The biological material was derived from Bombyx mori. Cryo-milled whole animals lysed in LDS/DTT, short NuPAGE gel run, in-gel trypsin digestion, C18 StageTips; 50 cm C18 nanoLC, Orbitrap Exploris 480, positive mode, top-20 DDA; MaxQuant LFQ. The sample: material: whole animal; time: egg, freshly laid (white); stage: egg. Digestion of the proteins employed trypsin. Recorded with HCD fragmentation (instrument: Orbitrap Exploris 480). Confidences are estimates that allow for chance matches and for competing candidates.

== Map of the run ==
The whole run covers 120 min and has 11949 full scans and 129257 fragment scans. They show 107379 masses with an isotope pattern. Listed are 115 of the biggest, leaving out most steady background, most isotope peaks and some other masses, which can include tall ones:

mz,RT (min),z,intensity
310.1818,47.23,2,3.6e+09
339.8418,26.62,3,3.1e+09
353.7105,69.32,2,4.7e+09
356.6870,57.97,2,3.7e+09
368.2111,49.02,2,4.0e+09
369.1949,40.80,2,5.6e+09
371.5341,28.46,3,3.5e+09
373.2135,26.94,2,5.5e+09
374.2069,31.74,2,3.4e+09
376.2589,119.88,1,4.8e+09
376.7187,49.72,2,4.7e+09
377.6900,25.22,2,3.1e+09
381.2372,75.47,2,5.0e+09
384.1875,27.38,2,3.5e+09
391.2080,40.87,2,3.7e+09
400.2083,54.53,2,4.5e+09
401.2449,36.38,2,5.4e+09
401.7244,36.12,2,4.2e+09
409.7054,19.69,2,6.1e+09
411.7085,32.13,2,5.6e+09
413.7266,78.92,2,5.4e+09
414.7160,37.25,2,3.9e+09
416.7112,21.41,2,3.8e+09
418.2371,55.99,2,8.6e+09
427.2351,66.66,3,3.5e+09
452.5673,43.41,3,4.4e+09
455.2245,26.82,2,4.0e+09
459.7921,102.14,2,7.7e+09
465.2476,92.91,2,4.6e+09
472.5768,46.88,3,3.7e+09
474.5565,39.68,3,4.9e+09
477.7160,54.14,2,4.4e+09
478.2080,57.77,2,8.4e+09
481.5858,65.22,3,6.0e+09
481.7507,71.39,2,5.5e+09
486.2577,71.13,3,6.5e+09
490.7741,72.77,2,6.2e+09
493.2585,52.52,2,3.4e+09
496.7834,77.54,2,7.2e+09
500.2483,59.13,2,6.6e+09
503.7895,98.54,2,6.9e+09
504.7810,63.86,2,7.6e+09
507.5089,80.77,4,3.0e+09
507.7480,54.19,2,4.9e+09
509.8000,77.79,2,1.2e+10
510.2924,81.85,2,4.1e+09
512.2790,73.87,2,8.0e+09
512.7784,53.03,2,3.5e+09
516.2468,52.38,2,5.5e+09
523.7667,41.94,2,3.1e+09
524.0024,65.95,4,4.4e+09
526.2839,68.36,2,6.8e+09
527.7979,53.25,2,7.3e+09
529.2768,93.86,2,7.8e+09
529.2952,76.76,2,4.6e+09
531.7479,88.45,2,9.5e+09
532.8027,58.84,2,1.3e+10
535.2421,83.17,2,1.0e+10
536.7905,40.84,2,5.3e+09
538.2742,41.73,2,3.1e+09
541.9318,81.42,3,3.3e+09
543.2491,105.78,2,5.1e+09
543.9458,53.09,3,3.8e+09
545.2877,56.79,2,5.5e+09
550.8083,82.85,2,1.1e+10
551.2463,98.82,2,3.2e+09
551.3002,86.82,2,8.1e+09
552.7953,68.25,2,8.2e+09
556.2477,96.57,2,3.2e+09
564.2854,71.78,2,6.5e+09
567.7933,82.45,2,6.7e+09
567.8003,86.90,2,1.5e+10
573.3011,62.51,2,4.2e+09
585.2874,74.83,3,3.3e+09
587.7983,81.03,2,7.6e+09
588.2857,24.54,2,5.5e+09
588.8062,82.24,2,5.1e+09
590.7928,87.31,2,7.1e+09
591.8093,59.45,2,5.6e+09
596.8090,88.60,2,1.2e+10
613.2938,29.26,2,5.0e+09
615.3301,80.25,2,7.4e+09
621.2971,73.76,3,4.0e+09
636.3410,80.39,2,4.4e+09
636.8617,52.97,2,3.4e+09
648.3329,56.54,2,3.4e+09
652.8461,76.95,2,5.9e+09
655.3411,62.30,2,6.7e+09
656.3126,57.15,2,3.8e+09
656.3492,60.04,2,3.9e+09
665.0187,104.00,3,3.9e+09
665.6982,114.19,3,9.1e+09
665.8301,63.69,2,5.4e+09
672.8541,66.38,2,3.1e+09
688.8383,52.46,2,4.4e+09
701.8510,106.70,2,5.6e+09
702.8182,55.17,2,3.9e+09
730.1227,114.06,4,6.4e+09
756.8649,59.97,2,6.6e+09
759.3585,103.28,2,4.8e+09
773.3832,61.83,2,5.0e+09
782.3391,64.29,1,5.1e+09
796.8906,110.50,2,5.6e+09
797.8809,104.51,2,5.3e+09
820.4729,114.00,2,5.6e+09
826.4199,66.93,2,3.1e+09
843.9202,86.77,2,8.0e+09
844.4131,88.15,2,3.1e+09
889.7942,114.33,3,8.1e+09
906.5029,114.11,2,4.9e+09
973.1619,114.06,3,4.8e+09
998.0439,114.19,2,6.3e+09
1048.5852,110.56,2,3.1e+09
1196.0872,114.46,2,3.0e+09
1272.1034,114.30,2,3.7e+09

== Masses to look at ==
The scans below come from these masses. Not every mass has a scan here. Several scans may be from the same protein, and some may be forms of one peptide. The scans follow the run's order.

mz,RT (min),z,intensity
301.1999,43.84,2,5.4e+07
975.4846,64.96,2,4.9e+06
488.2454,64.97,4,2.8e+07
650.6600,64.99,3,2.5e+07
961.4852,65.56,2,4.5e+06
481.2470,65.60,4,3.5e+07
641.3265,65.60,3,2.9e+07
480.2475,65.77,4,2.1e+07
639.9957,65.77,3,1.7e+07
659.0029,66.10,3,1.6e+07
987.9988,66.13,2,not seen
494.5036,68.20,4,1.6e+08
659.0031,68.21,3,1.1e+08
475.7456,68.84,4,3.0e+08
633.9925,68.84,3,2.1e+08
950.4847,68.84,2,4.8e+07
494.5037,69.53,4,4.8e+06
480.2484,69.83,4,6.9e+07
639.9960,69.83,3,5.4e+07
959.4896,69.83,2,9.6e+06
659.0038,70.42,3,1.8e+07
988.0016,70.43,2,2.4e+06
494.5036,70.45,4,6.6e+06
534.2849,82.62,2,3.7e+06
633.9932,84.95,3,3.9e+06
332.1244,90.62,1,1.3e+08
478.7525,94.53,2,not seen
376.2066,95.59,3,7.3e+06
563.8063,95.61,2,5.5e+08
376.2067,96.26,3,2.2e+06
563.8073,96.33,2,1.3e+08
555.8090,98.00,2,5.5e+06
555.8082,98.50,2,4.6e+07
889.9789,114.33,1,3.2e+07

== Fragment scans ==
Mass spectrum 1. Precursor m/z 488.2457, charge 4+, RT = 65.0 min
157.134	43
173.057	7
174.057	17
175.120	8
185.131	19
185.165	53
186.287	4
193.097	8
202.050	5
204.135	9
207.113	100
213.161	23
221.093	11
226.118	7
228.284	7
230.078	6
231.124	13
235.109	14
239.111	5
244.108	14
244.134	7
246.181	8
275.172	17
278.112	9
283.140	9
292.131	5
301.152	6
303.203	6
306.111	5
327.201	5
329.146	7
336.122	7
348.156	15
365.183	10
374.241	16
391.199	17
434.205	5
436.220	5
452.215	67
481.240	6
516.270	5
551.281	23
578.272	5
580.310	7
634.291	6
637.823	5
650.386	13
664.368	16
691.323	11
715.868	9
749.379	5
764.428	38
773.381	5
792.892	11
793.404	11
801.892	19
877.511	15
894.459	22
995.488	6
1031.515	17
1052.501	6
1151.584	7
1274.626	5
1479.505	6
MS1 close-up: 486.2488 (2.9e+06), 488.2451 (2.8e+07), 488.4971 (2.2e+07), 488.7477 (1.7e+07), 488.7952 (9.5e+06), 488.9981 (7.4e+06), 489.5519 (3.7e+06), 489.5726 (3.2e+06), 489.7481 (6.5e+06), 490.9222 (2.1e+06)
Assignment: IAYGDGVDKHTELVSW[Dioxidation]K 90%
Matched peaks: 452.215 = y3 | 157.134 = a2 | 551.281 = y4 | 894.459 = y7 | 801.892 = y14 2+ | 185.131 = b2 | 1031.515 = y8 | 664.368 = y5 | 348.156 = y2-NH3 | 793.404 = y6 | 792.892 = y14-H2O 2+ | 365.183 = y2 | 715.868 = y12 2+ | 336.122 = int(YGD) | 580.310 = y9 2+ | 329.146 = int(GDGV) | 481.240 = int(HTEL) | 230.078 = int(GDG) | 292.131 = int(AYG) | 434.205 = y3-H2O | 637.823 = y10 2+ | 773.381 = y13 2+

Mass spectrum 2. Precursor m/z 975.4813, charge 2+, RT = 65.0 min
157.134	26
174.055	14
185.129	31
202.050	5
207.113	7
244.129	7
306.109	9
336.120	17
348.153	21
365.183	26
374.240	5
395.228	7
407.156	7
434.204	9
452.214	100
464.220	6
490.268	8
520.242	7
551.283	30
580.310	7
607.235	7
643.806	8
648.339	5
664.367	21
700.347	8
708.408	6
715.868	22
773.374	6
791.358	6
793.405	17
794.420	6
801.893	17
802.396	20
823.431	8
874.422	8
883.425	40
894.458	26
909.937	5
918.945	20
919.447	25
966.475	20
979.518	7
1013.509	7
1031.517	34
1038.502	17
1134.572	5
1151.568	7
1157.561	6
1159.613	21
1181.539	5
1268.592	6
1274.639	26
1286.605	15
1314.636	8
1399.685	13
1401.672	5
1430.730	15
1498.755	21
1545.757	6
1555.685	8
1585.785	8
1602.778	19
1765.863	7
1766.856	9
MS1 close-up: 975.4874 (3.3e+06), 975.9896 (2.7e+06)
Same neutral mass as scan 1, at another charge and at about the same time. The peaks in common include that scan's y4, y5, y6, y7, y8, y9 2+, y12 2+ and y14 2+.
Assignment: IAYGDGVDKHTELVSW[Dioxidation]K 90%
Matched peaks: 452.214 = y3 | 883.425 = y15 2+ | 1031.517 = y8 | 185.129 = b2 | 551.283 = y4 | 1274.639 = y10 | 365.183 = y2 | 157.134 = a2 | 894.458 = y7 | 919.447 = b9 | 715.868 = y12 2+ | 1498.755 = b14 | 1159.613 = y9 | 348.153 = y2-NH3 | 664.367 = y5 | 802.396 = y14 2+ isotope | 918.945 = y16 2+ | 966.475 = parent-H2O 2+ | 1602.778 = y14 | 801.893 = y14 2+ | 1038.502 = b10-H2O | 336.120 = int(YGD) | 793.405 = y6 | 1430.730 = y12 | 1286.605 = b12 | 1399.685 = b13 | 434.204 = y3-H2O | 306.109 = int(SW[Dioxidation]) | 874.422 = y15-H2O 2+ | 1585.785 = b15 | 643.806 = b12 2+ | 700.347 = b13 2+ | 407.156 = int(AYGD) | 1013.509 = y8-H2O | 580.310 = y9 2+ | 244.129 = int(DK) | 520.242 = b5 | 791.358 = b8 | 1268.592 = b12-H2O | 1545.757 = y13 | 1157.561 = b11 | 909.937 = y16-H2O 2+

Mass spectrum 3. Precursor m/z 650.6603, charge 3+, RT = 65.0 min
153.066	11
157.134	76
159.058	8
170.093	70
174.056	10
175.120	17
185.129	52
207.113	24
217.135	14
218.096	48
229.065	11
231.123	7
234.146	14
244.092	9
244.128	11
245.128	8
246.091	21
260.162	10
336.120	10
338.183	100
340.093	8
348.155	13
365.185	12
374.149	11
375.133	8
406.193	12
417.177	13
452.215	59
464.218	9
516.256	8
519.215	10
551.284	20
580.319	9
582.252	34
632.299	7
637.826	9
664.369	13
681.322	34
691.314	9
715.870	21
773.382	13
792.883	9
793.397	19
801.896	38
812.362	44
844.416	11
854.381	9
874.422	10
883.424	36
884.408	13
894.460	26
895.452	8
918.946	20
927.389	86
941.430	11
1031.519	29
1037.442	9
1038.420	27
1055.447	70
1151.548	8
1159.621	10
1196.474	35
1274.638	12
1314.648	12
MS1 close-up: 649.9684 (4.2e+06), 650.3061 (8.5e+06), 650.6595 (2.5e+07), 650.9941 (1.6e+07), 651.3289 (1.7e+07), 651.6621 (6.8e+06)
Same neutral mass as scan 1, at another charge and at about the same time. Recurring here: scan 1's y5, y7, y8, y9 2+, y10 2+, y12 2+, y13 2+ and y14 2+.
Assignment: IAYGDGVDKHTELVSW[Dioxidation]K 90%
Matched peaks: 157.134 = a2 | 452.215 = y3 | 185.129 = b2 | 218.096 = y3-NH3 2+ | 801.896 = y14 2+ | 883.424 = y15 2+ | 1031.519 = y8 | 894.460 = y7 | 715.870 = y12 2+ | 551.284 = y4 | 918.946 = y16 2+ | 348.155 = y2-NH3 | 664.369 = y5 | 773.382 = y13 2+ | 365.185 = y2 | 1274.638 = y10 | 1159.621 = y9 | 336.120 = int(YGD) | 874.422 = y15-H2O 2+ | 637.826 = y10 2+ | 580.319 = y9 2+ | 792.883 = y14-H2O 2+ | 516.256 = y8 2+

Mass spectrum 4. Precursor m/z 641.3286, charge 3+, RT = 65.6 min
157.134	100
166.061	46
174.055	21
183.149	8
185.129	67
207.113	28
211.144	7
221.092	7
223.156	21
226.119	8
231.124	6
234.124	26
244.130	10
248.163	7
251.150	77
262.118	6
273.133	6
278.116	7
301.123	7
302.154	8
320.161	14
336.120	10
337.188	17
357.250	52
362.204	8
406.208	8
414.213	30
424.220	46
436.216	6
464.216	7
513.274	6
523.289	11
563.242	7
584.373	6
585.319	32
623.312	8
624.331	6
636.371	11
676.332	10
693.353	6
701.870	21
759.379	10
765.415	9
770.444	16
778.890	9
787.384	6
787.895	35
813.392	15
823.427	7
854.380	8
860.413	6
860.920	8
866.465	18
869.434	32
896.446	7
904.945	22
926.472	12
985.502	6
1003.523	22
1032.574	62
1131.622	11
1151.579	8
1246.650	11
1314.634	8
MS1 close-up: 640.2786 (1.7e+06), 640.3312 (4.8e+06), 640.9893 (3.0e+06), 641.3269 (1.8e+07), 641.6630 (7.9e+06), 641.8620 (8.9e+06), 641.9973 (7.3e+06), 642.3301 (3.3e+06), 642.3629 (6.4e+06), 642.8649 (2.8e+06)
Against scan 2, this peptide measures about 27.98 Da lighter. The peaks in common include that scan's b2. Shifted by that mass: that scan's y3 to 424.220, y4 to 523.289, y5 to 636.371, y6 to 765.415, y7 to 866.465.
Assignment: IAYGDGVDKHTELVSW[Trp->Kynurenin]K 90%
Matched peaks: 157.134 = a2 | 185.129 = b2 | 424.220 = y3 | 787.895 = y14 2+ | 869.434 = y15 2+ | 904.945 = y16 2+ | 1003.523 = y8 | 701.870 = y12 2+ | 866.465 = y7 | 337.188 = y2 | 320.161 = y2-NH3 | 1246.650 = y10 | 523.289 = y4 | 1131.622 = y9 | 636.371 = y5 | 244.130 = int(DK) | 676.332 = b7 | 336.120 = int(YGD) | 759.379 = y13 2+ | 778.890 = y14-H2O 2+ | 765.415 = y6 | 860.920 = y15-NH3 2+ | 406.208 = y3-H2O | 221.092 = int(YG) | 278.116 = int(SW[Trp->Kynurenin]) | 693.353 = y12-NH3 2+ | 860.413 = y15-H2O 2+ | 985.502 = y8-H2O

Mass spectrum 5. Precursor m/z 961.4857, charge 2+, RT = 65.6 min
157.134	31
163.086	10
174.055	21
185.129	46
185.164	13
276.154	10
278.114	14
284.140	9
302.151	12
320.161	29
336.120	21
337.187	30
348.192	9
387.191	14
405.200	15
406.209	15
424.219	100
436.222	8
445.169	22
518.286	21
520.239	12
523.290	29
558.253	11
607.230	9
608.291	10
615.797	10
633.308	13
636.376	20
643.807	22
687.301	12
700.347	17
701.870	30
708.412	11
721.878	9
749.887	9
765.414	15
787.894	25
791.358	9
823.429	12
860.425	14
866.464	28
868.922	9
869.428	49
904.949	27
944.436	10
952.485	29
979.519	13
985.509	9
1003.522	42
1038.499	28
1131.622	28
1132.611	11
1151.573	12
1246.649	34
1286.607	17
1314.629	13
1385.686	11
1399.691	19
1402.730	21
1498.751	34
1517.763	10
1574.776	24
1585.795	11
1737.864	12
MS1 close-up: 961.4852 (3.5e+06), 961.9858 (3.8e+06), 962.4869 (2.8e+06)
Same neutral mass as scan 4, at another charge and at about the same time. The peaks in common include scan 4's y7, y8, y9, y10, y12 2+, y14 2+, y15 2+ and y16 2+.
Assignment: IAYGDGVDKHTELVSW[Trp->Kynurenin]K 90%
Matched peaks: 424.219 = y3 | 869.428 = y15 2+ | 185.129 = b2 | 1003.522 = y8 | 1498.751 = b14 | 1246.649 = y10 | 157.134 = a2 | 701.870 = y12 2+ | 337.187 = y2 | 952.485 = parent-H2O 2+ | 523.290 = y4 | 320.161 = y2-NH3 | 1131.622 = y9 | 866.464 = y7 | 1038.499 = b10-H2O | 904.949 = y16 2+ | 787.894 = y14 2+ | 1574.776 = y14 | 643.807 = b12 2+ | 1402.730 = y12 | 336.120 = int(YGD) | 636.376 = y5 | 1399.691 = b13 | 1286.607 = b12 | 700.347 = b13 2+ | 406.209 = y3-H2O | 765.414 = y6 | 860.425 = y15-H2O 2+ | 278.114 = int(SW[Trp->Kynurenin]) | 520.239 = b5 | 1737.864 = y15 | 1585.795 = b15 | 1517.763 = y13 | 791.358 = b8 | 348.192 = b3 | 985.509 = y8-H2O | 749.887 = b14 2+

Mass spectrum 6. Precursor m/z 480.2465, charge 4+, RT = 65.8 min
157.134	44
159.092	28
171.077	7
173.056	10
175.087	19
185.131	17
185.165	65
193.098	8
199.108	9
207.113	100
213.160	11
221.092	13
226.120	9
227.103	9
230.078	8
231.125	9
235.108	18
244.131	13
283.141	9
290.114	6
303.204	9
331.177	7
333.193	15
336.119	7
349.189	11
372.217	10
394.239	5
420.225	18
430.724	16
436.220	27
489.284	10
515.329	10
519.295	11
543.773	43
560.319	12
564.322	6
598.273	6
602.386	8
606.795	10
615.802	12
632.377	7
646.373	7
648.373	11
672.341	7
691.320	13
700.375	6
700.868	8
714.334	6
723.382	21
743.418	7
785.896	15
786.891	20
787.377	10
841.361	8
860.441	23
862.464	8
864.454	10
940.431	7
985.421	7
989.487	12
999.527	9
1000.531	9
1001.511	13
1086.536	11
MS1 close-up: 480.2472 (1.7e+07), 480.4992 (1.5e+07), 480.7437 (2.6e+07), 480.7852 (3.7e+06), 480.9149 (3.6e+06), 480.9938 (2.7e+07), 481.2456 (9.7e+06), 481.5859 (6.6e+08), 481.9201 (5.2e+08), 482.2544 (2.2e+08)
Against scan 5, this peptide measures about 4.00 Da lighter. Shared peaks include that scan's b2. Moved by the same mass: scan 5's y2 to 333.193, y3 to 420.225, y4 to 519.295, y5 to 632.377, y7 to 862.464.
Assignment: IAYGDGVDKHTELVSWK 99%
Matched peaks: 157.134 = a2 | 159.092 = imm(W) | 420.225 = y3 | 185.131 = b2 | 785.896 = y14 2+ | 333.193 = y2 | 519.295 = y4 | 1000.531 = y8 isotope | 999.527 = y8 | 230.078 = int(GDG) | 862.464 = y7 | 743.418 = y6-H2O | 336.119 = int(YGD) | 632.377 = y5 | 564.322 = y9 2+

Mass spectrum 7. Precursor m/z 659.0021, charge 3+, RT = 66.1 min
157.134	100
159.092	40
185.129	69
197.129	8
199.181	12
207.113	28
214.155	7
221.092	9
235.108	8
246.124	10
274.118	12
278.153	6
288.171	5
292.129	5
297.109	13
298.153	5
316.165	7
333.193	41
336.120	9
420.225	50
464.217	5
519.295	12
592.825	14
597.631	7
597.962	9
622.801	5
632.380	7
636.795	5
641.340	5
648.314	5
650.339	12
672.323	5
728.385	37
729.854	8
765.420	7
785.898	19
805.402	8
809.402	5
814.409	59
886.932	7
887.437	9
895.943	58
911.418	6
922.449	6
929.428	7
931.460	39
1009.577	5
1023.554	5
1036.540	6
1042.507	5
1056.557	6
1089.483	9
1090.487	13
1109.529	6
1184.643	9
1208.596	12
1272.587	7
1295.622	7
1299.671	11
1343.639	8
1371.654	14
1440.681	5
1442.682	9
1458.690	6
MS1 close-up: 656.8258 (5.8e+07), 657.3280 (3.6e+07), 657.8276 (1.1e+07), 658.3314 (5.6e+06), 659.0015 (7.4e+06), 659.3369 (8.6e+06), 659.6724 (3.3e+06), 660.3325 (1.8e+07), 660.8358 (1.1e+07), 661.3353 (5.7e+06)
Relative to scan 6, this peptide measures about 57.03 Da heavier. The peaks in common include scan 6's b2, y2, y3, y4 and y5. Moved by the same mass, divided by the ion's charge: that scan's y8 to 1056.557, y9 2+ to 592.825, y14 2+ to 814.409.
Assignment: IAYGDGVDKH[Carbamidomethyl]TELVSWK 60%; or IAYGDGVDK[Carbamidomethyl]HTELVSWK 5%; or IAYGDGVDKHTE[Carbamidomethyl]LVSWK 5%
Matched peaks, taking the likeliest candidate: 157.134 = a2 | 185.129 = b2 | 814.409 = y14 2+ | 895.943 = y15 2+ | 420.225 = y3 | 333.193 = y2 | 159.092 = imm(W) | 931.460 = y16 2+ | 728.385 = y12 2+ | 207.113 = int(AY-CO) | 785.898 = y13 2+ | 592.825 = y9 2+ | 519.295 = y4 | 274.118 = int(SW) | 650.339 = y10 2+ | 1299.671 = y10 | 246.124 = int(SW-CO) | 336.120 = int(YGD) | 221.092 = int(YG) | 597.962 = y15 3+ isotope | 887.437 = y15-H2O 2+ isotope | 1184.643 = y9 | 805.402 = y14-H2O 2+ | 235.108 = int(AY) | 597.631 = y15 3+ | 316.165 = y2-NH3 | 886.932 = y15-H2O 2+ | 632.380 = y5 | 922.449 = y16-H2O 2+ | 1056.557 = y8 | 641.340 = y10-H2O 2+ | 292.129 = int(AYG)

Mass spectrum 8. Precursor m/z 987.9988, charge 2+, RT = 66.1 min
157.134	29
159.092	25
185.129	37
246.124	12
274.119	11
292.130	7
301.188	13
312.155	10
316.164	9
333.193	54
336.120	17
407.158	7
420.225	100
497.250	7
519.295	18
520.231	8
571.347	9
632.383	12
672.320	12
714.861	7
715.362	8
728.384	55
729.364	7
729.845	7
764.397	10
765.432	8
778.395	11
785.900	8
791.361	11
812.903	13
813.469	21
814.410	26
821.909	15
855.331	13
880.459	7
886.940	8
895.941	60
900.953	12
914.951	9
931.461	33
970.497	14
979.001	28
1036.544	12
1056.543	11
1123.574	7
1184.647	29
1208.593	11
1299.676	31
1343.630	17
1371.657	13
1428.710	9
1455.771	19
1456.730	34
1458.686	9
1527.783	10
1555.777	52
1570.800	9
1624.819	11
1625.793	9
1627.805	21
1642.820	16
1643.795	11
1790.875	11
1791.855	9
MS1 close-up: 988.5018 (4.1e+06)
Relative to scan 6, this peptide measures about 57.03 Da heavier. Recurring here: scan 6's b2, y2, y3, y4 and y5. Shifted by that mass, divided by the ion's charge: scan 6's y8 to 1056.543, y14 2+ to 814.410.
Assignment: IAYGDGVDKH[Carbamidomethyl]TELVSWK 60%; or IAYGDGVDKHTE[Carbamidomethyl]LVSWK 5%; or IAYGDGVDK[Carbamidomethyl]HTELVSWK 5%
Matched peaks, taking the likeliest candidate: 420.225 = y3 | 895.941 = y15 2+ | 728.384 = y12 2+ | 333.193 = y2 | 1555.777 = b14 | 185.129 = b2 | 931.461 = y16 2+ | 1299.676 = y10 | 1184.647 = y9 | 157.134 = a2 | 979.001 = parent-H2O 2+ | 814.410 = y14 2+ | 159.092 = imm(W) | 1627.805 = y14 | 1455.771 = y12 | 519.295 = y4 | 336.120 = int(YGD) | 1343.630 = b12 | 1642.820 = b15 | 821.909 = b15 2+ | 812.903 = b15-H2O 2+ | 246.124 = int(SW-CO) | 632.383 = y5 | 672.320 = b12 2+ | 274.119 = int(SW) | 1790.875 = y15 | 778.395 = b14 2+ | 791.361 = b8 | 1056.543 = y8 | 1624.819 = b15-H2O | 1527.783 = a14 | 316.164 = y2-NH3 | 1570.800 = y13 | 914.951 = b16 2+ | 1625.793 = b15-NH3 | 785.900 = y13 2+ | 886.940 = y15-H2O 2+ | 292.130 = int(AYG) | 407.158 = int(AYGD)

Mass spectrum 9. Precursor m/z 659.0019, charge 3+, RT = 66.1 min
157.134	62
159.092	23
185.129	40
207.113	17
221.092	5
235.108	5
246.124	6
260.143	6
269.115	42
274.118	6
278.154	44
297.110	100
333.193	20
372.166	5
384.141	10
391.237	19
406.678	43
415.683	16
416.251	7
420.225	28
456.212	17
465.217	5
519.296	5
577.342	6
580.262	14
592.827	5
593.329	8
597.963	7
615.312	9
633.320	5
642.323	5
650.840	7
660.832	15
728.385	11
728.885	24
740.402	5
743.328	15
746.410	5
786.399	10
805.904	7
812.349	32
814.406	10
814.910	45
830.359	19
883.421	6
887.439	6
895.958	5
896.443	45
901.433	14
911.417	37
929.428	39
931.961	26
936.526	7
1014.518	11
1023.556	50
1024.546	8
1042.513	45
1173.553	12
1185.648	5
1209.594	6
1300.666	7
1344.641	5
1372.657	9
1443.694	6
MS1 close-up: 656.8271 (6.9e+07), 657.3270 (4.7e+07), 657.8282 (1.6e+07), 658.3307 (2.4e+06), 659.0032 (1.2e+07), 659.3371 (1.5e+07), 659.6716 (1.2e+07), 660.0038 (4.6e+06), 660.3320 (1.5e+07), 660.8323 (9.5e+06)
Assignment: IAYGDGVDK[Carbamidomethyl]HTELVSWK 20%; or IAYGDGVDKH[Carbamidomethyl]TELVSWK 15%
Matched peaks, taking the likeliest candidate: 157.134 = a2 | 185.129 = b2 | 420.225 = y3 | 159.092 = imm(W) | 333.193 = y2 | 728.385 = y12 2+ | 814.406 = y14 2+ | 805.904 = y14-NH3 2+ | 519.296 = y4 | 592.827 = y9 2+

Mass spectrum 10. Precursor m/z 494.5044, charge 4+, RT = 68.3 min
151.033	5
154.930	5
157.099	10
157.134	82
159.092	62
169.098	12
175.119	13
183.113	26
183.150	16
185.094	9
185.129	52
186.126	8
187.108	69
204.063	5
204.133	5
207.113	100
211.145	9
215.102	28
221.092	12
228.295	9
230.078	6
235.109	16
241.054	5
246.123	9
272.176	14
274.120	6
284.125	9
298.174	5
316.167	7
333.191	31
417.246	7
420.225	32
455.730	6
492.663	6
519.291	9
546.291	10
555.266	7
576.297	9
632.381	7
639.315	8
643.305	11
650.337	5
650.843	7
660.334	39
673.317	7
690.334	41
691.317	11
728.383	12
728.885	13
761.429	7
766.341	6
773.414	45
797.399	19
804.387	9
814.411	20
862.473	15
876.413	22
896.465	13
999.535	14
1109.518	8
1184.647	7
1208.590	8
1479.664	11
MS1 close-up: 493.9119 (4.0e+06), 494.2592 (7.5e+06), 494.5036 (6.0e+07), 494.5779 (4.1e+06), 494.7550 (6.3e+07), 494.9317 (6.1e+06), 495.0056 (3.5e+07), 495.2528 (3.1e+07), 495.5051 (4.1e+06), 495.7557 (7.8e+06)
Relative to scan 6, the neutral mass is about 57.03 Da heavier. Recurring here: scan 6's b2, y2, y3, y4, y5, y7 and y8. Shifted by that mass, divided by the ion's charge: that scan's y14 2+ to 814.411.
Assignment: IAYGDGVDK[Carbamidomethyl]HTELVSWK 70%
Matched peaks: 157.134 = a2 | 159.092 = imm(W) | 185.129 = b2 | 420.225 = y3 | 333.191 = y2 | 814.411 = y14 2+ | 862.473 = y7 | 999.535 = y8 | 728.885 = y12 2+ isotope | 728.383 = y12 2+ | 519.291 = y4 | 1184.647 = y9 | 761.429 = y6 | 632.381 = y5 | 316.167 = y2-NH3 | 650.843 = y10 2+ isotope | 230.078 = int(GDG) | 650.337 = y10 2+

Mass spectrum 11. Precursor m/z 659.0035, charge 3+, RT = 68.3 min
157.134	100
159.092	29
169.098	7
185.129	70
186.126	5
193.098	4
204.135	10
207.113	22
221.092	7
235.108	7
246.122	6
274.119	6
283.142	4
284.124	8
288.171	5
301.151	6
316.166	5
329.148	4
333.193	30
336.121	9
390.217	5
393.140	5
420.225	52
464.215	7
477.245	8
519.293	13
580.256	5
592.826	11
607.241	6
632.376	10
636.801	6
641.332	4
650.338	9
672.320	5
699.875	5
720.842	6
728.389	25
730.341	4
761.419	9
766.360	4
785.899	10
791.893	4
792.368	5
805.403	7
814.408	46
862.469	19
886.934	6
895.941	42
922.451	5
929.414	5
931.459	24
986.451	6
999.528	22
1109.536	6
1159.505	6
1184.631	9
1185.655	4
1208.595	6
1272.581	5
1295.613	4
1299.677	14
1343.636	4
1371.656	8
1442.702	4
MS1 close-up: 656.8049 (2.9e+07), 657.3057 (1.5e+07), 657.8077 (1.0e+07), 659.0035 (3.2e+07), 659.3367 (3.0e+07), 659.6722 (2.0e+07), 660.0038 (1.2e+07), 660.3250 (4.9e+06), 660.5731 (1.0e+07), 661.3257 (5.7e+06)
Compared with scan 6, the neutral mass is about 57.03 Da heavier. Recurring here: scan 6's b2, y2, y3, y4, y5, y7 and y8. Moved by the same mass, divided by the ion's charge: scan 6's y9 2+ to 592.826, y14 2+ to 814.408.
Assignment: IAYGDGVDK[Carbamidomethyl]HTELVSWK 75%
Matched peaks: 157.134 = a2 | 185.129 = b2 | 420.225 = y3 | 814.408 = y14 2+ | 895.941 = y15 2+ | 333.193 = y2 | 159.092 = imm(W) | 728.389 = y12 2+ | 931.459 = y16 2+ | 207.113 = int(AY-CO) | 999.528 = y8 | 862.469 = y7 | 1299.677 = y10 | 519.293 = y4 | 592.826 = y9 2+ | 785.899 = y13 2+ | 632.376 = y5 | 650.338 = y10 2+ | 336.121 = int(YGD) | 761.419 = y6 | 221.092 = int(YG) | 805.403 = y14-H2O 2+ | 235.108 = int(AY) | 246.122 = int(SW-CO) | 886.934 = y15-H2O 2+ | 301.151 = int(DK[Carbamidomethyl]) | 274.119 = int(SW) | 316.166 = y2-NH3 | 922.451 = y16-H2O 2+ | 393.140 = int(YGDG) | 699.875 = y11 2+ | 672.320 = b12 2+ | 329.148 = int(GDGV) | 193.098 = int(YG-CO) | 1343.636 = b12 | 641.332 = y10-H2O 2+

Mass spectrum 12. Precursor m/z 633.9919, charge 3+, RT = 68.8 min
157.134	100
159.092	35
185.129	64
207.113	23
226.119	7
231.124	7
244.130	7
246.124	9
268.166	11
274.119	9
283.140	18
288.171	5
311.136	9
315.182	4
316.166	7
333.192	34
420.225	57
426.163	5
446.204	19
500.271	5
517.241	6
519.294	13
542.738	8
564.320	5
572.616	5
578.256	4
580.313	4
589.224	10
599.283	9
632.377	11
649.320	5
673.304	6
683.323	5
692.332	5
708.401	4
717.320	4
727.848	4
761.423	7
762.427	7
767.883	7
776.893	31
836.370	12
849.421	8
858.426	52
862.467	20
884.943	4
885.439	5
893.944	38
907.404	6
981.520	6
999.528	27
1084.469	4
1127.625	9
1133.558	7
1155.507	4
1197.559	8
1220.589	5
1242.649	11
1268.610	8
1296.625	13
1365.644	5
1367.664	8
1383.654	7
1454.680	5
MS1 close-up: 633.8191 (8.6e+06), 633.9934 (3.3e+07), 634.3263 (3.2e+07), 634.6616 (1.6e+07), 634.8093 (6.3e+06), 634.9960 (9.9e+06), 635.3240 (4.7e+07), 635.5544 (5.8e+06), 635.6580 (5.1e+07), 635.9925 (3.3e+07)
Compared with scan 6, the neutral mass is about 18.00 Da lighter. The peaks in common include scan 6's b2, y2, y3, y4, y5, y7, y8 and y9 2+. Moved by the same mass, divided by the ion's charge: scan 6's y14 2+ to 776.893.
Assignment: IAYGD[Dehydrated]GVDKHTELVSWK 80%; or IAYGDGVD[Dehydrated]KHTELVSWK 5%
Matched peaks, taking the likeliest candidate: 157.134 = a2 | 185.129 = b2 | 420.225 = y3 | 858.426 = y15 2+ | 893.944 = y16 2+ | 159.092 = imm(W) | 333.192 = y2 | 776.893 = y14 2+ | 999.528 = y8 | 862.467 = y7 | 519.294 = y4 | 1242.649 = y10 | 632.377 = y5 | 246.124 = int(SW-CO) | 311.136 = int(GD[Dehydrated]GV) | 1127.625 = y9 | 274.119 = int(SW) | 849.421 = y15-H2O 2+ | 244.130 = int(DK) | 316.166 = y2-NH3 | 767.883 = y14-H2O 2+ | 761.423 = y6 | 981.520 = y8-H2O | 885.439 = y16-H2O 2+ isotope | 500.271 = y8 2+ | 564.320 = y9 2+ | 572.616 = y15 3+ | 884.943 = y16-H2O 2+ | 315.182 = y2-H2O

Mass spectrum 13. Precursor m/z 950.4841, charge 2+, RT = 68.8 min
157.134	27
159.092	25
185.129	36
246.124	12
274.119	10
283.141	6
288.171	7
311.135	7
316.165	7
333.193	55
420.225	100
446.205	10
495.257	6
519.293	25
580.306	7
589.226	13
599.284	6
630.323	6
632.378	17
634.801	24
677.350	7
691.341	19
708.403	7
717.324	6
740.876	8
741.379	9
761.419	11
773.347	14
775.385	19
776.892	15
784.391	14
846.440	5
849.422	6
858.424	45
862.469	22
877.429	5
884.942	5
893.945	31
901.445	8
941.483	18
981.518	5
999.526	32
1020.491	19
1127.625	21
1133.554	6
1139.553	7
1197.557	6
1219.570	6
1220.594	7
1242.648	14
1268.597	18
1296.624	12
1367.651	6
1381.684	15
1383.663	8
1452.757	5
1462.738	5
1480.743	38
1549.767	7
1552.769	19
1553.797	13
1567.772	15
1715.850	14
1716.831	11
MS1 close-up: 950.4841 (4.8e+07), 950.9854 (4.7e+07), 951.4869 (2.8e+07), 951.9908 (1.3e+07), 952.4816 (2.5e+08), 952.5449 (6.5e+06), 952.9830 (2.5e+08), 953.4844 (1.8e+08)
Against scan 6, this peptide measures about 18.00 Da lighter. The peaks in common include that scan's b2, y2, y3, y4, y5, y7 and y8. Moved by the same mass, divided by the ion's charge: scan 6's y14 2+ to 776.892.
Assignment: IAYGD[Dehydrated]GVDKHTELVSWK 85%
Matched peaks: 420.225 = y3 | 333.193 = y2 | 858.424 = y15 2+ | 1480.743 = b14 | 185.129 = b2 | 999.526 = y8 | 893.945 = y16 2+ | 157.134 = a2 | 159.092 = imm(W) | 519.293 = y4 | 634.801 = b12 2+ | 862.469 = y7 | 1127.625 = y9 | 1020.491 = b10-H2O | 691.341 = b13 2+ | 1552.769 = y14 | 775.385 = b15-H2O 2+ | 1268.597 = b12 | 941.483 = parent-H2O 2+ | 632.378 = y5 | 1381.684 = b13 | 1567.772 = b15 | 776.892 = y14 2+ | 1242.648 = y10 | 784.391 = b15 2+ | 773.347 = b8 | 1715.850 = y15 | 246.124 = int(SW-CO) | 761.419 = y6 | 274.119 = int(SW) | 741.379 = b14 2+ isotope | 740.876 = b14 2+ | 901.445 = b9 | 316.165 = y2-NH3 | 1549.767 = b15-H2O | 1139.553 = b11 | 311.135 = int(GD[Dehydrated]GV) | 849.422 = y15-H2O 2+ | 884.942 = y16-H2O 2+ | 1452.757 = a14 | 1462.738 = b14-H2O | 981.518 = y8-H2O | 877.429 = b16 2+

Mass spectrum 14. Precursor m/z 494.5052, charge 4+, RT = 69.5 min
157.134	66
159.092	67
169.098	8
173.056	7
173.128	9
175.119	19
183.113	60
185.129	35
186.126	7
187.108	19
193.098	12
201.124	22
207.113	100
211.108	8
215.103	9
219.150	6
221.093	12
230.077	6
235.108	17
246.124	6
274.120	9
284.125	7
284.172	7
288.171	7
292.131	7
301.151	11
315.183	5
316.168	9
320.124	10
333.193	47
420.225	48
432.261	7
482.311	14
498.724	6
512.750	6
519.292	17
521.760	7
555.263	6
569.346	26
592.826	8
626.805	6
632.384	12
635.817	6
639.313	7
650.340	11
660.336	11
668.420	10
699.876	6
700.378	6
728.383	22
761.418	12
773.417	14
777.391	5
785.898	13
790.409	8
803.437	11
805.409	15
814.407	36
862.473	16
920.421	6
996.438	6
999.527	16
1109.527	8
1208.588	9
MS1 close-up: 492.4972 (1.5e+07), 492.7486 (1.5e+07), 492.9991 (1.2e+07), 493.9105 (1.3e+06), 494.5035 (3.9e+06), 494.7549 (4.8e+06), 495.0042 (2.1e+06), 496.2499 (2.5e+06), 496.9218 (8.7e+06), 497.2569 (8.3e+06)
Against scan 6, the neutral mass is about 57.03 Da heavier. Recurring here: that scan's b2, y2, y3, y4, y5, y7 and y8. Moved by the same mass, divided by the ion's charge: that scan's y9 2+ to 592.826, y14 2+ to 814.407.
Assignment: IAYGDGVDK[Carbamidomethyl]HTELVSWK 85%
Matched peaks: 207.113 = int(AY-CO) | 159.092 = imm(W) | 157.134 = a2 | 420.225 = y3 | 333.193 = y2 | 814.407 = y14 2+ | 185.129 = b2 | 728.383 = y12 2+ | 187.108 = int(VS) | 519.292 = y4 | 235.108 = int(AY) | 862.473 = y7 | 999.527 = y8 | 805.409 = y14-H2O 2+ | 785.898 = y13 2+ | 761.418 = y6 | 221.093 = int(YG) | 193.098 = int(YG-CO) | 632.384 = y5 | 650.340 = y10 2+ | 301.151 = int(DK[Carbamidomethyl]) | 274.120 = int(SW) | 316.168 = y2-NH3 | 215.103 = int(VD) | 169.098 = int(VS-H2O) | 592.826 = y9 2+ | 173.056 = int(GD) | 292.131 = int(AYG) | 246.124 = int(SW-CO) | 700.378 = y11 2+ isotope | 699.876 = y11 2+ | 230.077 = int(GDG) | 777.391 = y13-NH3 2+ | 315.183 = y2-H2O

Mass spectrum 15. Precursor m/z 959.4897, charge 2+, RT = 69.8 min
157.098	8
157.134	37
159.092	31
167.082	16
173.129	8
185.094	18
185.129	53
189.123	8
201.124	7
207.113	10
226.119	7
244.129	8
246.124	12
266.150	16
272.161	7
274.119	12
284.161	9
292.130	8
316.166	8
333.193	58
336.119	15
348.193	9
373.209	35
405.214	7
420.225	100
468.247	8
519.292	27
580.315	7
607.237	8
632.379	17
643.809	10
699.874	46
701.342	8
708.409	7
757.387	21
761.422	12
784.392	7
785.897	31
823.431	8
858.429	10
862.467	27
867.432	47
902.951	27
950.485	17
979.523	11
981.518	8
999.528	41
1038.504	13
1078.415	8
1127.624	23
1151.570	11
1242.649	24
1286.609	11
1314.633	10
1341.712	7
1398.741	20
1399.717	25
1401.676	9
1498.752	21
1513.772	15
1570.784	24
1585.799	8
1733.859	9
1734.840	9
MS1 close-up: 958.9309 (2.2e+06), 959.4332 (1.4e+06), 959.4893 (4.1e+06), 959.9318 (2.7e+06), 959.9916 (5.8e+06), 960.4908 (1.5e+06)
Same neutral mass as scan 6, in a different charge state, but 4 min later. The peaks in common include that scan's b2, y2, y3, y4, y5, y7, y8 and y14 2+.
Assignment: IAYGDGVDKHTELVSWK 99%
Matched peaks: 420.225 = y3 | 333.193 = y2 | 185.129 = b2 | 867.432 = y15 2+ | 699.874 = y12 2+ | 999.528 = y8 | 157.134 = a2 | 159.092 = imm(W) | 785.897 = y14 2+ | 862.467 = y7 | 902.951 = y16 2+ | 519.292 = y4 | 1242.649 = y10 | 1570.784 = y14 | 1127.624 = y9 | 757.387 = y13 2+ | 1498.752 = b14 | 1398.741 = y12 | 950.485 = parent-H2O 2+ | 632.379 = y5 | 336.119 = int(YGD) | 1513.772 = y13 | 1038.504 = b10-H2O | 761.422 = y6 | 274.119 = int(SW) | 246.124 = int(SW-CO) | 1286.609 = b12 | 858.429 = y15-H2O 2+ | 643.809 = b12 2+ | 1733.859 = y15 | 348.193 = b3 | 1585.799 = b15 | 157.098 = int(GV) | 244.129 = int(DK) | 316.166 = y2-NH3 | 981.518 = y8-H2O | 292.130 = int(AYG) | 1341.712 = y11 | 784.392 = b15-H2O 2+ | 405.214 = b4

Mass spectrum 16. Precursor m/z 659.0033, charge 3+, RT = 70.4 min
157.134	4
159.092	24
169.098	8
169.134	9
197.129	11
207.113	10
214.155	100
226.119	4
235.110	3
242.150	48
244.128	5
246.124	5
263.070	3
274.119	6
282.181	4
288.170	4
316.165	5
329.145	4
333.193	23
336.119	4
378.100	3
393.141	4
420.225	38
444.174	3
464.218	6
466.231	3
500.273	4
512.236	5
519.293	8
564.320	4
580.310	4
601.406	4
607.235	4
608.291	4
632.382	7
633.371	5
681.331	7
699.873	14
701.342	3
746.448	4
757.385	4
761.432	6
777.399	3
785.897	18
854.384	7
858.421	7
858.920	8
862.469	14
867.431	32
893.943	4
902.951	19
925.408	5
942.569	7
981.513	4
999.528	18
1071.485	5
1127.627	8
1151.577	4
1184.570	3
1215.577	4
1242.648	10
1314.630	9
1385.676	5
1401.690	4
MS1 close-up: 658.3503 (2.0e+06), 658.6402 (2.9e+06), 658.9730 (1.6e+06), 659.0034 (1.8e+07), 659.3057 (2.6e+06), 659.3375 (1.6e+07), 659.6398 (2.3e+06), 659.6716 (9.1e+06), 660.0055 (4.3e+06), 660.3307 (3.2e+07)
The same neutral mass as scan 14, in a different charge state. A modification may sit on another residue here, which would move the fragments between the two sites. Shared peaks include that scan's y2, y3, y4, y5, y6, y7 and y8.
Assignment: [Carbamidomethyl]-IAYGDGVDKHTELVSWK 85%
Matched peaks: 214.155 = a2 | 242.150 = b2 | 420.225 = y3 | 867.431 = y15 2+ | 159.092 = imm(W) | 333.193 = y2 | 902.951 = y16 2+ | 999.528 = y8 | 785.897 = y14 2+ | 699.873 = y12 2+ | 862.469 = y7 | 1242.648 = y10 | 207.113 = int(AY-CO) | 858.920 = y15-NH3 2+ | 519.293 = y4 | 1127.627 = y9 | 858.421 = y15-H2O 2+ | 632.382 = y5 | 274.119 = int(SW) | 761.432 = y6 | 316.165 = y2-NH3 | 246.124 = int(SW-CO) | 244.128 = int(DK) | 393.141 = int(YGDG) | 564.320 = y9 2+ | 336.119 = int(YGD) | 981.513 = y8-H2O | 893.943 = y16-H2O 2+ | 757.385 = y13 2+ | 329.145 = int(GDGV) | 500.273 = y8 2+ | 235.110 = int(AY)

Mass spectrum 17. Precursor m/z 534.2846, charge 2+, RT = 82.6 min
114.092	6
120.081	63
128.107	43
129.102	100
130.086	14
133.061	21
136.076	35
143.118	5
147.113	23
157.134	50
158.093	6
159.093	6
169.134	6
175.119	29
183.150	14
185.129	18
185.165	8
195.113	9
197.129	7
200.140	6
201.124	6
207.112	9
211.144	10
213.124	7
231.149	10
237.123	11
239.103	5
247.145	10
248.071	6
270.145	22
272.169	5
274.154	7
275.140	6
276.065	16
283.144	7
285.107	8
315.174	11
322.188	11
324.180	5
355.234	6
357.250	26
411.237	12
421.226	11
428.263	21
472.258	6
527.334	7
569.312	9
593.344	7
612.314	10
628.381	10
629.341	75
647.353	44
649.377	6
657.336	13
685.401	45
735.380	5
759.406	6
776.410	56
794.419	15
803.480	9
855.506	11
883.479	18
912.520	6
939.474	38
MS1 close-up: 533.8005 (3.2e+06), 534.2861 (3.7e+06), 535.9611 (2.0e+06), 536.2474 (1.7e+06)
Assignment: KYFPLN[Ammonia-loss]FR 90%
Matched peaks: 629.341 = y5 | 120.081 = imm(F) | 776.410 = y6 | 939.474 = y7 | 136.076 = imm(Y) | 175.119 = y1 | 411.237 = a3 | 315.174 = y5 2+ | 322.188 = y2 | 421.226 = b3-H2O | 612.314 = y5-NH3 | 274.154 = b2-H2O | 275.140 = b2-NH3 | 649.377 = b5 | 158.093 = y1-NH3

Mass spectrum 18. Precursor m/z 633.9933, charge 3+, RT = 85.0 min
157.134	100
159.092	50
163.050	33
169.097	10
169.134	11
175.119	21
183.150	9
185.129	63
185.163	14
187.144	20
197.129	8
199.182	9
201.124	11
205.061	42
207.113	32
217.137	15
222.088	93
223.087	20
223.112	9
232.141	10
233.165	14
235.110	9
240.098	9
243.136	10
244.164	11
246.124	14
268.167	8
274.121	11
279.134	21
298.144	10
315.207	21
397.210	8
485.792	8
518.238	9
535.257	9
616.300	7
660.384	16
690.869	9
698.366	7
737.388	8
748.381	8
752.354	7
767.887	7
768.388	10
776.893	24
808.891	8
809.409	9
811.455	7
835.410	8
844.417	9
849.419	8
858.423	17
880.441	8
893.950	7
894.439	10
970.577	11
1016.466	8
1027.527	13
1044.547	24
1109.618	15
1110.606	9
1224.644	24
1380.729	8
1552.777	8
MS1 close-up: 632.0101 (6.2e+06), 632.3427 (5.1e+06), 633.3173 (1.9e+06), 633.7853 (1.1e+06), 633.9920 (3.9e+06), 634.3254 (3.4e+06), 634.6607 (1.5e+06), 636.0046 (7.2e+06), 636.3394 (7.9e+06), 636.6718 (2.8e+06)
Assignment: no confident match

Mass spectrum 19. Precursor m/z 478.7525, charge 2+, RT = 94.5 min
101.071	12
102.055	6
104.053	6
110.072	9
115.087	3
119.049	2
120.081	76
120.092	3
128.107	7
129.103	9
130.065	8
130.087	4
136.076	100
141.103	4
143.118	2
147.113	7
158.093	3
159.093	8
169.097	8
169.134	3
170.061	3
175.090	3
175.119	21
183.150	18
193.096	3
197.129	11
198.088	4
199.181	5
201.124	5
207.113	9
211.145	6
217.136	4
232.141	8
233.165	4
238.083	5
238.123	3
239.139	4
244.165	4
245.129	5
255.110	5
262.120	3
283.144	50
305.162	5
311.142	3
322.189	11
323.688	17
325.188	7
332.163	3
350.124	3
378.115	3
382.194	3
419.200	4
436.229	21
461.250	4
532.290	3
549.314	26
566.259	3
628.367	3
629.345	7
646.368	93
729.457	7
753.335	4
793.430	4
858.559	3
Assignment: YFPLNFR 99%
Matched peaks: 136.076 = imm(Y) | 646.368 = y5 | 120.081 = imm(F) | 283.144 = a2 | 549.314 = y4 | 436.229 = y3 | 175.119 = y1 | 183.150 = int(PL-CO) | 323.688 = y5 2+ | 322.189 = y2 | 325.188 = int(PLN) | 629.345 = y5-NH3 | 211.145 = int(PL) | 245.129 = int(FP) | 305.162 = y2-NH3 | 217.136 = int(FP-CO) | 793.430 = y6 | 419.200 = y3-NH3 | 158.093 = y1-NH3 | 311.142 = b2 | 532.290 = y4-NH3 | 262.120 = int(NF)

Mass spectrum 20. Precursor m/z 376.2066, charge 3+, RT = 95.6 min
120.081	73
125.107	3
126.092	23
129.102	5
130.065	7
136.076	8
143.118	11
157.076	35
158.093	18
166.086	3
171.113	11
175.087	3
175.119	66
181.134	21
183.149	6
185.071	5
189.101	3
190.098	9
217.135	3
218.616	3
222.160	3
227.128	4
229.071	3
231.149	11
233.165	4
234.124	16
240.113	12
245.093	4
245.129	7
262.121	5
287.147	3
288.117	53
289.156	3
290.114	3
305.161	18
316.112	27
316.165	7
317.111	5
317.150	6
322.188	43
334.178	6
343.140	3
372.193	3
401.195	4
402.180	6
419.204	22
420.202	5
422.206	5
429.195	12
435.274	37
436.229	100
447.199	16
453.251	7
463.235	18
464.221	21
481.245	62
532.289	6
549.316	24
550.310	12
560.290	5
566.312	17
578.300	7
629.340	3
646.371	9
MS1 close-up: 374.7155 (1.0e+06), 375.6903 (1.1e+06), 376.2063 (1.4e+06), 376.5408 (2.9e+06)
Against scan 19, this peptide measures about 170.11 Da heavier. The peaks in common include scan 19's y1, y2, y3, y4 and y5. Shifted by that mass: that scan's b2 to 481.245 (b3 here).
Assignment: [Acetyl]-KYFPLNFR 90%
Matched peaks: 436.229 = y3 | 120.081 = imm(F) | 175.119 = y1 | 481.245 = b3 | 322.188 = y2 | 549.316 = y4 | 419.204 = y3-NH3 | 464.221 = b3-NH3 | 158.093 = y1-NH3 | 305.161 = y2-NH3 | 463.235 = b3-H2O | 234.124 = int(NF-CO) | 171.113 = b1 | 143.118 = a1 | 646.371 = y5 | 136.076 = imm(Y) | 316.165 = b2-H2O | 245.129 = int(FP) | 453.251 = a3 | 578.300 = b4 | 334.178 = b2 | 317.150 = b2-NH3 | 532.289 = y4-NH3 | 560.290 = b4-H2O | 262.121 = int(NF) | 218.616 = y3 2+ | 217.135 = int(FP-CO) | 629.340 = y5-NH3

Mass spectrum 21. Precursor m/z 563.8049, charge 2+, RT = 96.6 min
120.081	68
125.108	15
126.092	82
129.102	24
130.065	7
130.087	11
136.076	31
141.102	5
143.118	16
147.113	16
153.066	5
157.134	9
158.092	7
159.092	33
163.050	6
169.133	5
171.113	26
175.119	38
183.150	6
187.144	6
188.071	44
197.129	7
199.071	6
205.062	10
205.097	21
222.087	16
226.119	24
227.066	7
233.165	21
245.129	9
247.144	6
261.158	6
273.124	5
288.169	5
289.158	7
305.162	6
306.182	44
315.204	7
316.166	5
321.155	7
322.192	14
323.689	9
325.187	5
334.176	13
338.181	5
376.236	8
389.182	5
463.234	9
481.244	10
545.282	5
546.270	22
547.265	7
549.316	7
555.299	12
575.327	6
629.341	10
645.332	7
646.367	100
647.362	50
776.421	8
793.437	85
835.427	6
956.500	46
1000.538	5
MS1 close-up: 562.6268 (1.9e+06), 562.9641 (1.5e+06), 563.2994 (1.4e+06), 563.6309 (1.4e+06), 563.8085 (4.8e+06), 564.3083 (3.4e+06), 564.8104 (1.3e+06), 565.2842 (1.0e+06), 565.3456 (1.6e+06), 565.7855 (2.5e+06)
Same neutral mass as scan 20, in a different charge state. Shared peaks include scan 20's b1, b2, b3, y1, y4 and y5.
Assignment: [Acetyl]-KYFPLNFR 90%
Matched peaks: 646.367 = y5 | 793.437 = y6 | 120.081 = imm(F) | 956.500 = y7 | 306.182 = a2 | 175.119 = y1 | 136.076 = imm(Y) | 171.113 = b1 | 143.118 = a1 | 334.176 = b2 | 555.299 = parent-NH3 2+ | 629.341 = y5-NH3 | 481.244 = b3 | 245.129 = int(FP) | 323.689 = y5 2+ | 463.234 = b3-H2O | 158.092 = y1-NH3 | 549.316 = y4 | 305.162 = y2-NH3 | 316.166 = b2-H2O | 325.187 = int(PLN)

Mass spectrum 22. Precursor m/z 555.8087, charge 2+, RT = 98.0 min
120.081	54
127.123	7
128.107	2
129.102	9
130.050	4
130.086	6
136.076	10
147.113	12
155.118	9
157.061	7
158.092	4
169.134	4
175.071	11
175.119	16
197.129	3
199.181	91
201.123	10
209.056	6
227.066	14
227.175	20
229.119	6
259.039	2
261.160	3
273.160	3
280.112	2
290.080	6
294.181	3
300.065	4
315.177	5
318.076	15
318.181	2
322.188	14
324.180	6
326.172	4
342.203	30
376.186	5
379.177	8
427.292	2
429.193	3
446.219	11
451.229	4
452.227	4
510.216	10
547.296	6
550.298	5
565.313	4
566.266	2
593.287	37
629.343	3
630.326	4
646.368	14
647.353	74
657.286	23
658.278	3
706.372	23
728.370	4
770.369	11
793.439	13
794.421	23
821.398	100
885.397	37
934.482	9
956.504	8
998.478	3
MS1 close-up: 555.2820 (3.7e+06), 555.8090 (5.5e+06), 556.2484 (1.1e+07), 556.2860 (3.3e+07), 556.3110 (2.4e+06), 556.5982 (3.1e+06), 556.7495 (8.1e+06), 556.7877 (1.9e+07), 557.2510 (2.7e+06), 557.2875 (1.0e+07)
Assignment: [Delta:H(2)C(2)]-KYFPLNFR 45%
Matched peaks: 120.081 = imm(F) | 175.119 = y1 | 646.368 = y5 | 322.188 = y2 | 793.439 = y6 | 136.076 = imm(Y) | 155.118 = b1 | 956.504 = y7 | 127.123 = a1 | 547.296 = parent-NH3 2+ | 315.177 = y5-NH3 2+ | 158.092 = y1-NH3 | 629.343 = y5-NH3 | 318.181 = b2

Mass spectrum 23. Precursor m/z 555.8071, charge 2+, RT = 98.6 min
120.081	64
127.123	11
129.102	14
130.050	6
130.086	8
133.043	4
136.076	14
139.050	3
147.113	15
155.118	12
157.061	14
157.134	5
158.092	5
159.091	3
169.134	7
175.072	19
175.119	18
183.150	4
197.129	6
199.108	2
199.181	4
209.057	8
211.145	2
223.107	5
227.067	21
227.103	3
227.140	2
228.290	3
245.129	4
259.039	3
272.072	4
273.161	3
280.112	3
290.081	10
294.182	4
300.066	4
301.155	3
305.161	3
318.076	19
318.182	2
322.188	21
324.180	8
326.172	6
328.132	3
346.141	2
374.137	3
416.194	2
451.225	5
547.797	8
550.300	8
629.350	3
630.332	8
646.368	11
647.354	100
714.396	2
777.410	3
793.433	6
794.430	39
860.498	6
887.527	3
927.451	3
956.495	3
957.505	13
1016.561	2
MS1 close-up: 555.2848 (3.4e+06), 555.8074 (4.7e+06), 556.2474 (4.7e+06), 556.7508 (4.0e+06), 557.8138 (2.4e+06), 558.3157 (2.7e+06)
Compared with scan 21, the neutral mass is about 16.00 Da lighter. Shared peaks include scan 21's y1, y5, y6 and y7. Shifted by that mass: scan 21's b1 to 155.118, b2 to 318.182.
Assignment: [Delta:H(2)C(2)]-KYFPLNFR 80%
Matched peaks: 120.081 = imm(F) | 322.188 = y2 | 175.119 = y1 | 136.076 = imm(Y) | 155.118 = b1 | 646.368 = y5 | 127.123 = a1 | 793.433 = y6 | 158.092 = y1-NH3 | 305.161 = y2-NH3 | 956.495 = y7 | 301.155 = b2-NH3 | 318.182 = b2

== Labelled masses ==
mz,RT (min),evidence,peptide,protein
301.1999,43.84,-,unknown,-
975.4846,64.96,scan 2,IAYGDGVDKHTELVSW[Dioxidation]K,Low molecular mass lipoprotein PBMHPC-23 (P09338)
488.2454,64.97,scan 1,IAYGDGVDKHTELVSW[Dioxidation]K,Low molecular mass lipoprotein PBMHPC-23 (P09338)
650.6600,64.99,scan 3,IAYGDGVDKHTELVSW[Dioxidation]K,Low molecular mass lipoprotein PBMHPC-23 (P09338)
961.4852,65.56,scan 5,IAYGDGVDKHTELVSW[Trp->Kynurenin]K,Low molecular mass lipoprotein PBMHPC-23 (P09338)
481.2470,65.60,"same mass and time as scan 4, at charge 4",IAYGDGVDKHTELVSW[Trp->Kynurenin]K,Low molecular mass lipoprotein PBMHPC-23 (P09338)
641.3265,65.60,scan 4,IAYGDGVDKHTELVSW[Trp->Kynurenin]K,Low molecular mass lipoprotein PBMHPC-23 (P09338)
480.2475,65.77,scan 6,IAYGDGVDKHTELVSWK,Low molecular mass lipoprotein PBMHPC-23 (P09338)
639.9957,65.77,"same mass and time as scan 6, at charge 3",IAYGDGVDKHTELVSWK,Low molecular mass lipoprotein PBMHPC-23 (P09338)
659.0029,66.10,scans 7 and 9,IAYGDGVDKH[Carbamidomethyl]TELVSWK (uncertain),"Low molecular mass lipoprotein PBMHPC-23 (P09338), if the peptide is right"
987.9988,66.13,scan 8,IAYGDGVDKH[Carbamidomethyl]TELVSWK (uncertain),"Low molecular mass lipoprotein PBMHPC-23 (P09338), if the peptide is right"
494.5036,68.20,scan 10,IAYGDGVDK[Carbamidomethyl]HTELVSWK (uncertain),"Low molecular mass lipoprotein PBMHPC-23 (P09338), if the peptide is right"
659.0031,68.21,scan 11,IAYGDGVDK[Carbamidomethyl]HTELVSWK (uncertain),"Low molecular mass lipoprotein PBMHPC-23 (P09338), if the peptide is right"
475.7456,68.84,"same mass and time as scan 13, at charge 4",IAYGD[Dehydrated]GVDKHTELVSWK,Low molecular mass lipoprotein PBMHPC-23 (P09338)
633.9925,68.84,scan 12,IAYGD[Dehydrated]GVDKHTELVSWK (site uncertain),Low molecular mass lipoprotein PBMHPC-23 (P09338)
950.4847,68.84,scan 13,IAYGD[Dehydrated]GVDKHTELVSWK,Low molecular mass lipoprotein PBMHPC-23 (P09338)
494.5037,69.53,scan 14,IAYGDGVDK[Carbamidomethyl]HTELVSWK,Low molecular mass lipoprotein PBMHPC-23 (P09338)
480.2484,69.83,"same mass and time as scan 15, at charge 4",IAYGDGVDKHTELVSWK,Low molecular mass lipoprotein PBMHPC-23 (P09338)
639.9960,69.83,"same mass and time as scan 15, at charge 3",IAYGDGVDKHTELVSWK,Low molecular mass lipoprotein PBMHPC-23 (P09338)
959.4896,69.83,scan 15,IAYGDGVDKHTELVSWK,Low molecular mass lipoprotein PBMHPC-23 (P09338)
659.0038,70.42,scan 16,[Carbamidomethyl]-IAYGDGVDKHTELVSWK,Low molecular mass lipoprotein PBMHPC-23 (P09338)
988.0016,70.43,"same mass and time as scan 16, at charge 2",[Carbamidomethyl]-IAYGDGVDKHTELVSWK,Low molecular mass lipoprotein PBMHPC-23 (P09338)
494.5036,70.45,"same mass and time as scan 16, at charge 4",[Carbamidomethyl]-IAYGDGVDKHTELVSWK,Low molecular mass lipoprotein PBMHPC-23 (P09338)
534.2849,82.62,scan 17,KYFPLN[Ammonia-loss]FR,Low molecular mass lipoprotein PBMHPC-23 (P09338)
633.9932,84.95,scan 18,unknown,-
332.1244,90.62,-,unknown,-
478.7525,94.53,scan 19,YFPLNFR,Low molecular mass lipoprotein PBMHPC-23 (P09338)
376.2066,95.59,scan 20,[Acetyl]-KYFPLNFR,Low molecular mass lipoprotein PBMHPC-23 (P09338)
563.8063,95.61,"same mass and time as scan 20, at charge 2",[Acetyl]-KYFPLNFR,Low molecular mass lipoprotein PBMHPC-23 (P09338)
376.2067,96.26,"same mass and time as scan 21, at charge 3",[Acetyl]-KYFPLNFR,Low molecular mass lipoprotein PBMHPC-23 (P09338)
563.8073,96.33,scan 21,[Acetyl]-KYFPLNFR,Low molecular mass lipoprotein PBMHPC-23 (P09338)
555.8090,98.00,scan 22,[Delta:H(2)C(2)]-KYFPLNFR (only a guess),"Low molecular mass lipoprotein PBMHPC-23 (P09338), if the peptide is right"
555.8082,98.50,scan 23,[Delta:H(2)C(2)]-KYFPLNFR (uncertain),"Low molecular mass lipoprotein PBMHPC-23 (P09338), if the peptide is right"
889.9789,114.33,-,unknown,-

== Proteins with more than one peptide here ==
- Scans 1, 2, 3, 4, 5, 6, 12, 13, 14, 15, 16, 17, 19, 20 and 21: 3 peptides of Low molecular mass lipoprotein PBMHPC-23 (P09338). These scans cover residues 98-105 and 137-153 of its 264 residues. Scans 7, 8, 9, 10, 11, 22 and 23 may belong here too.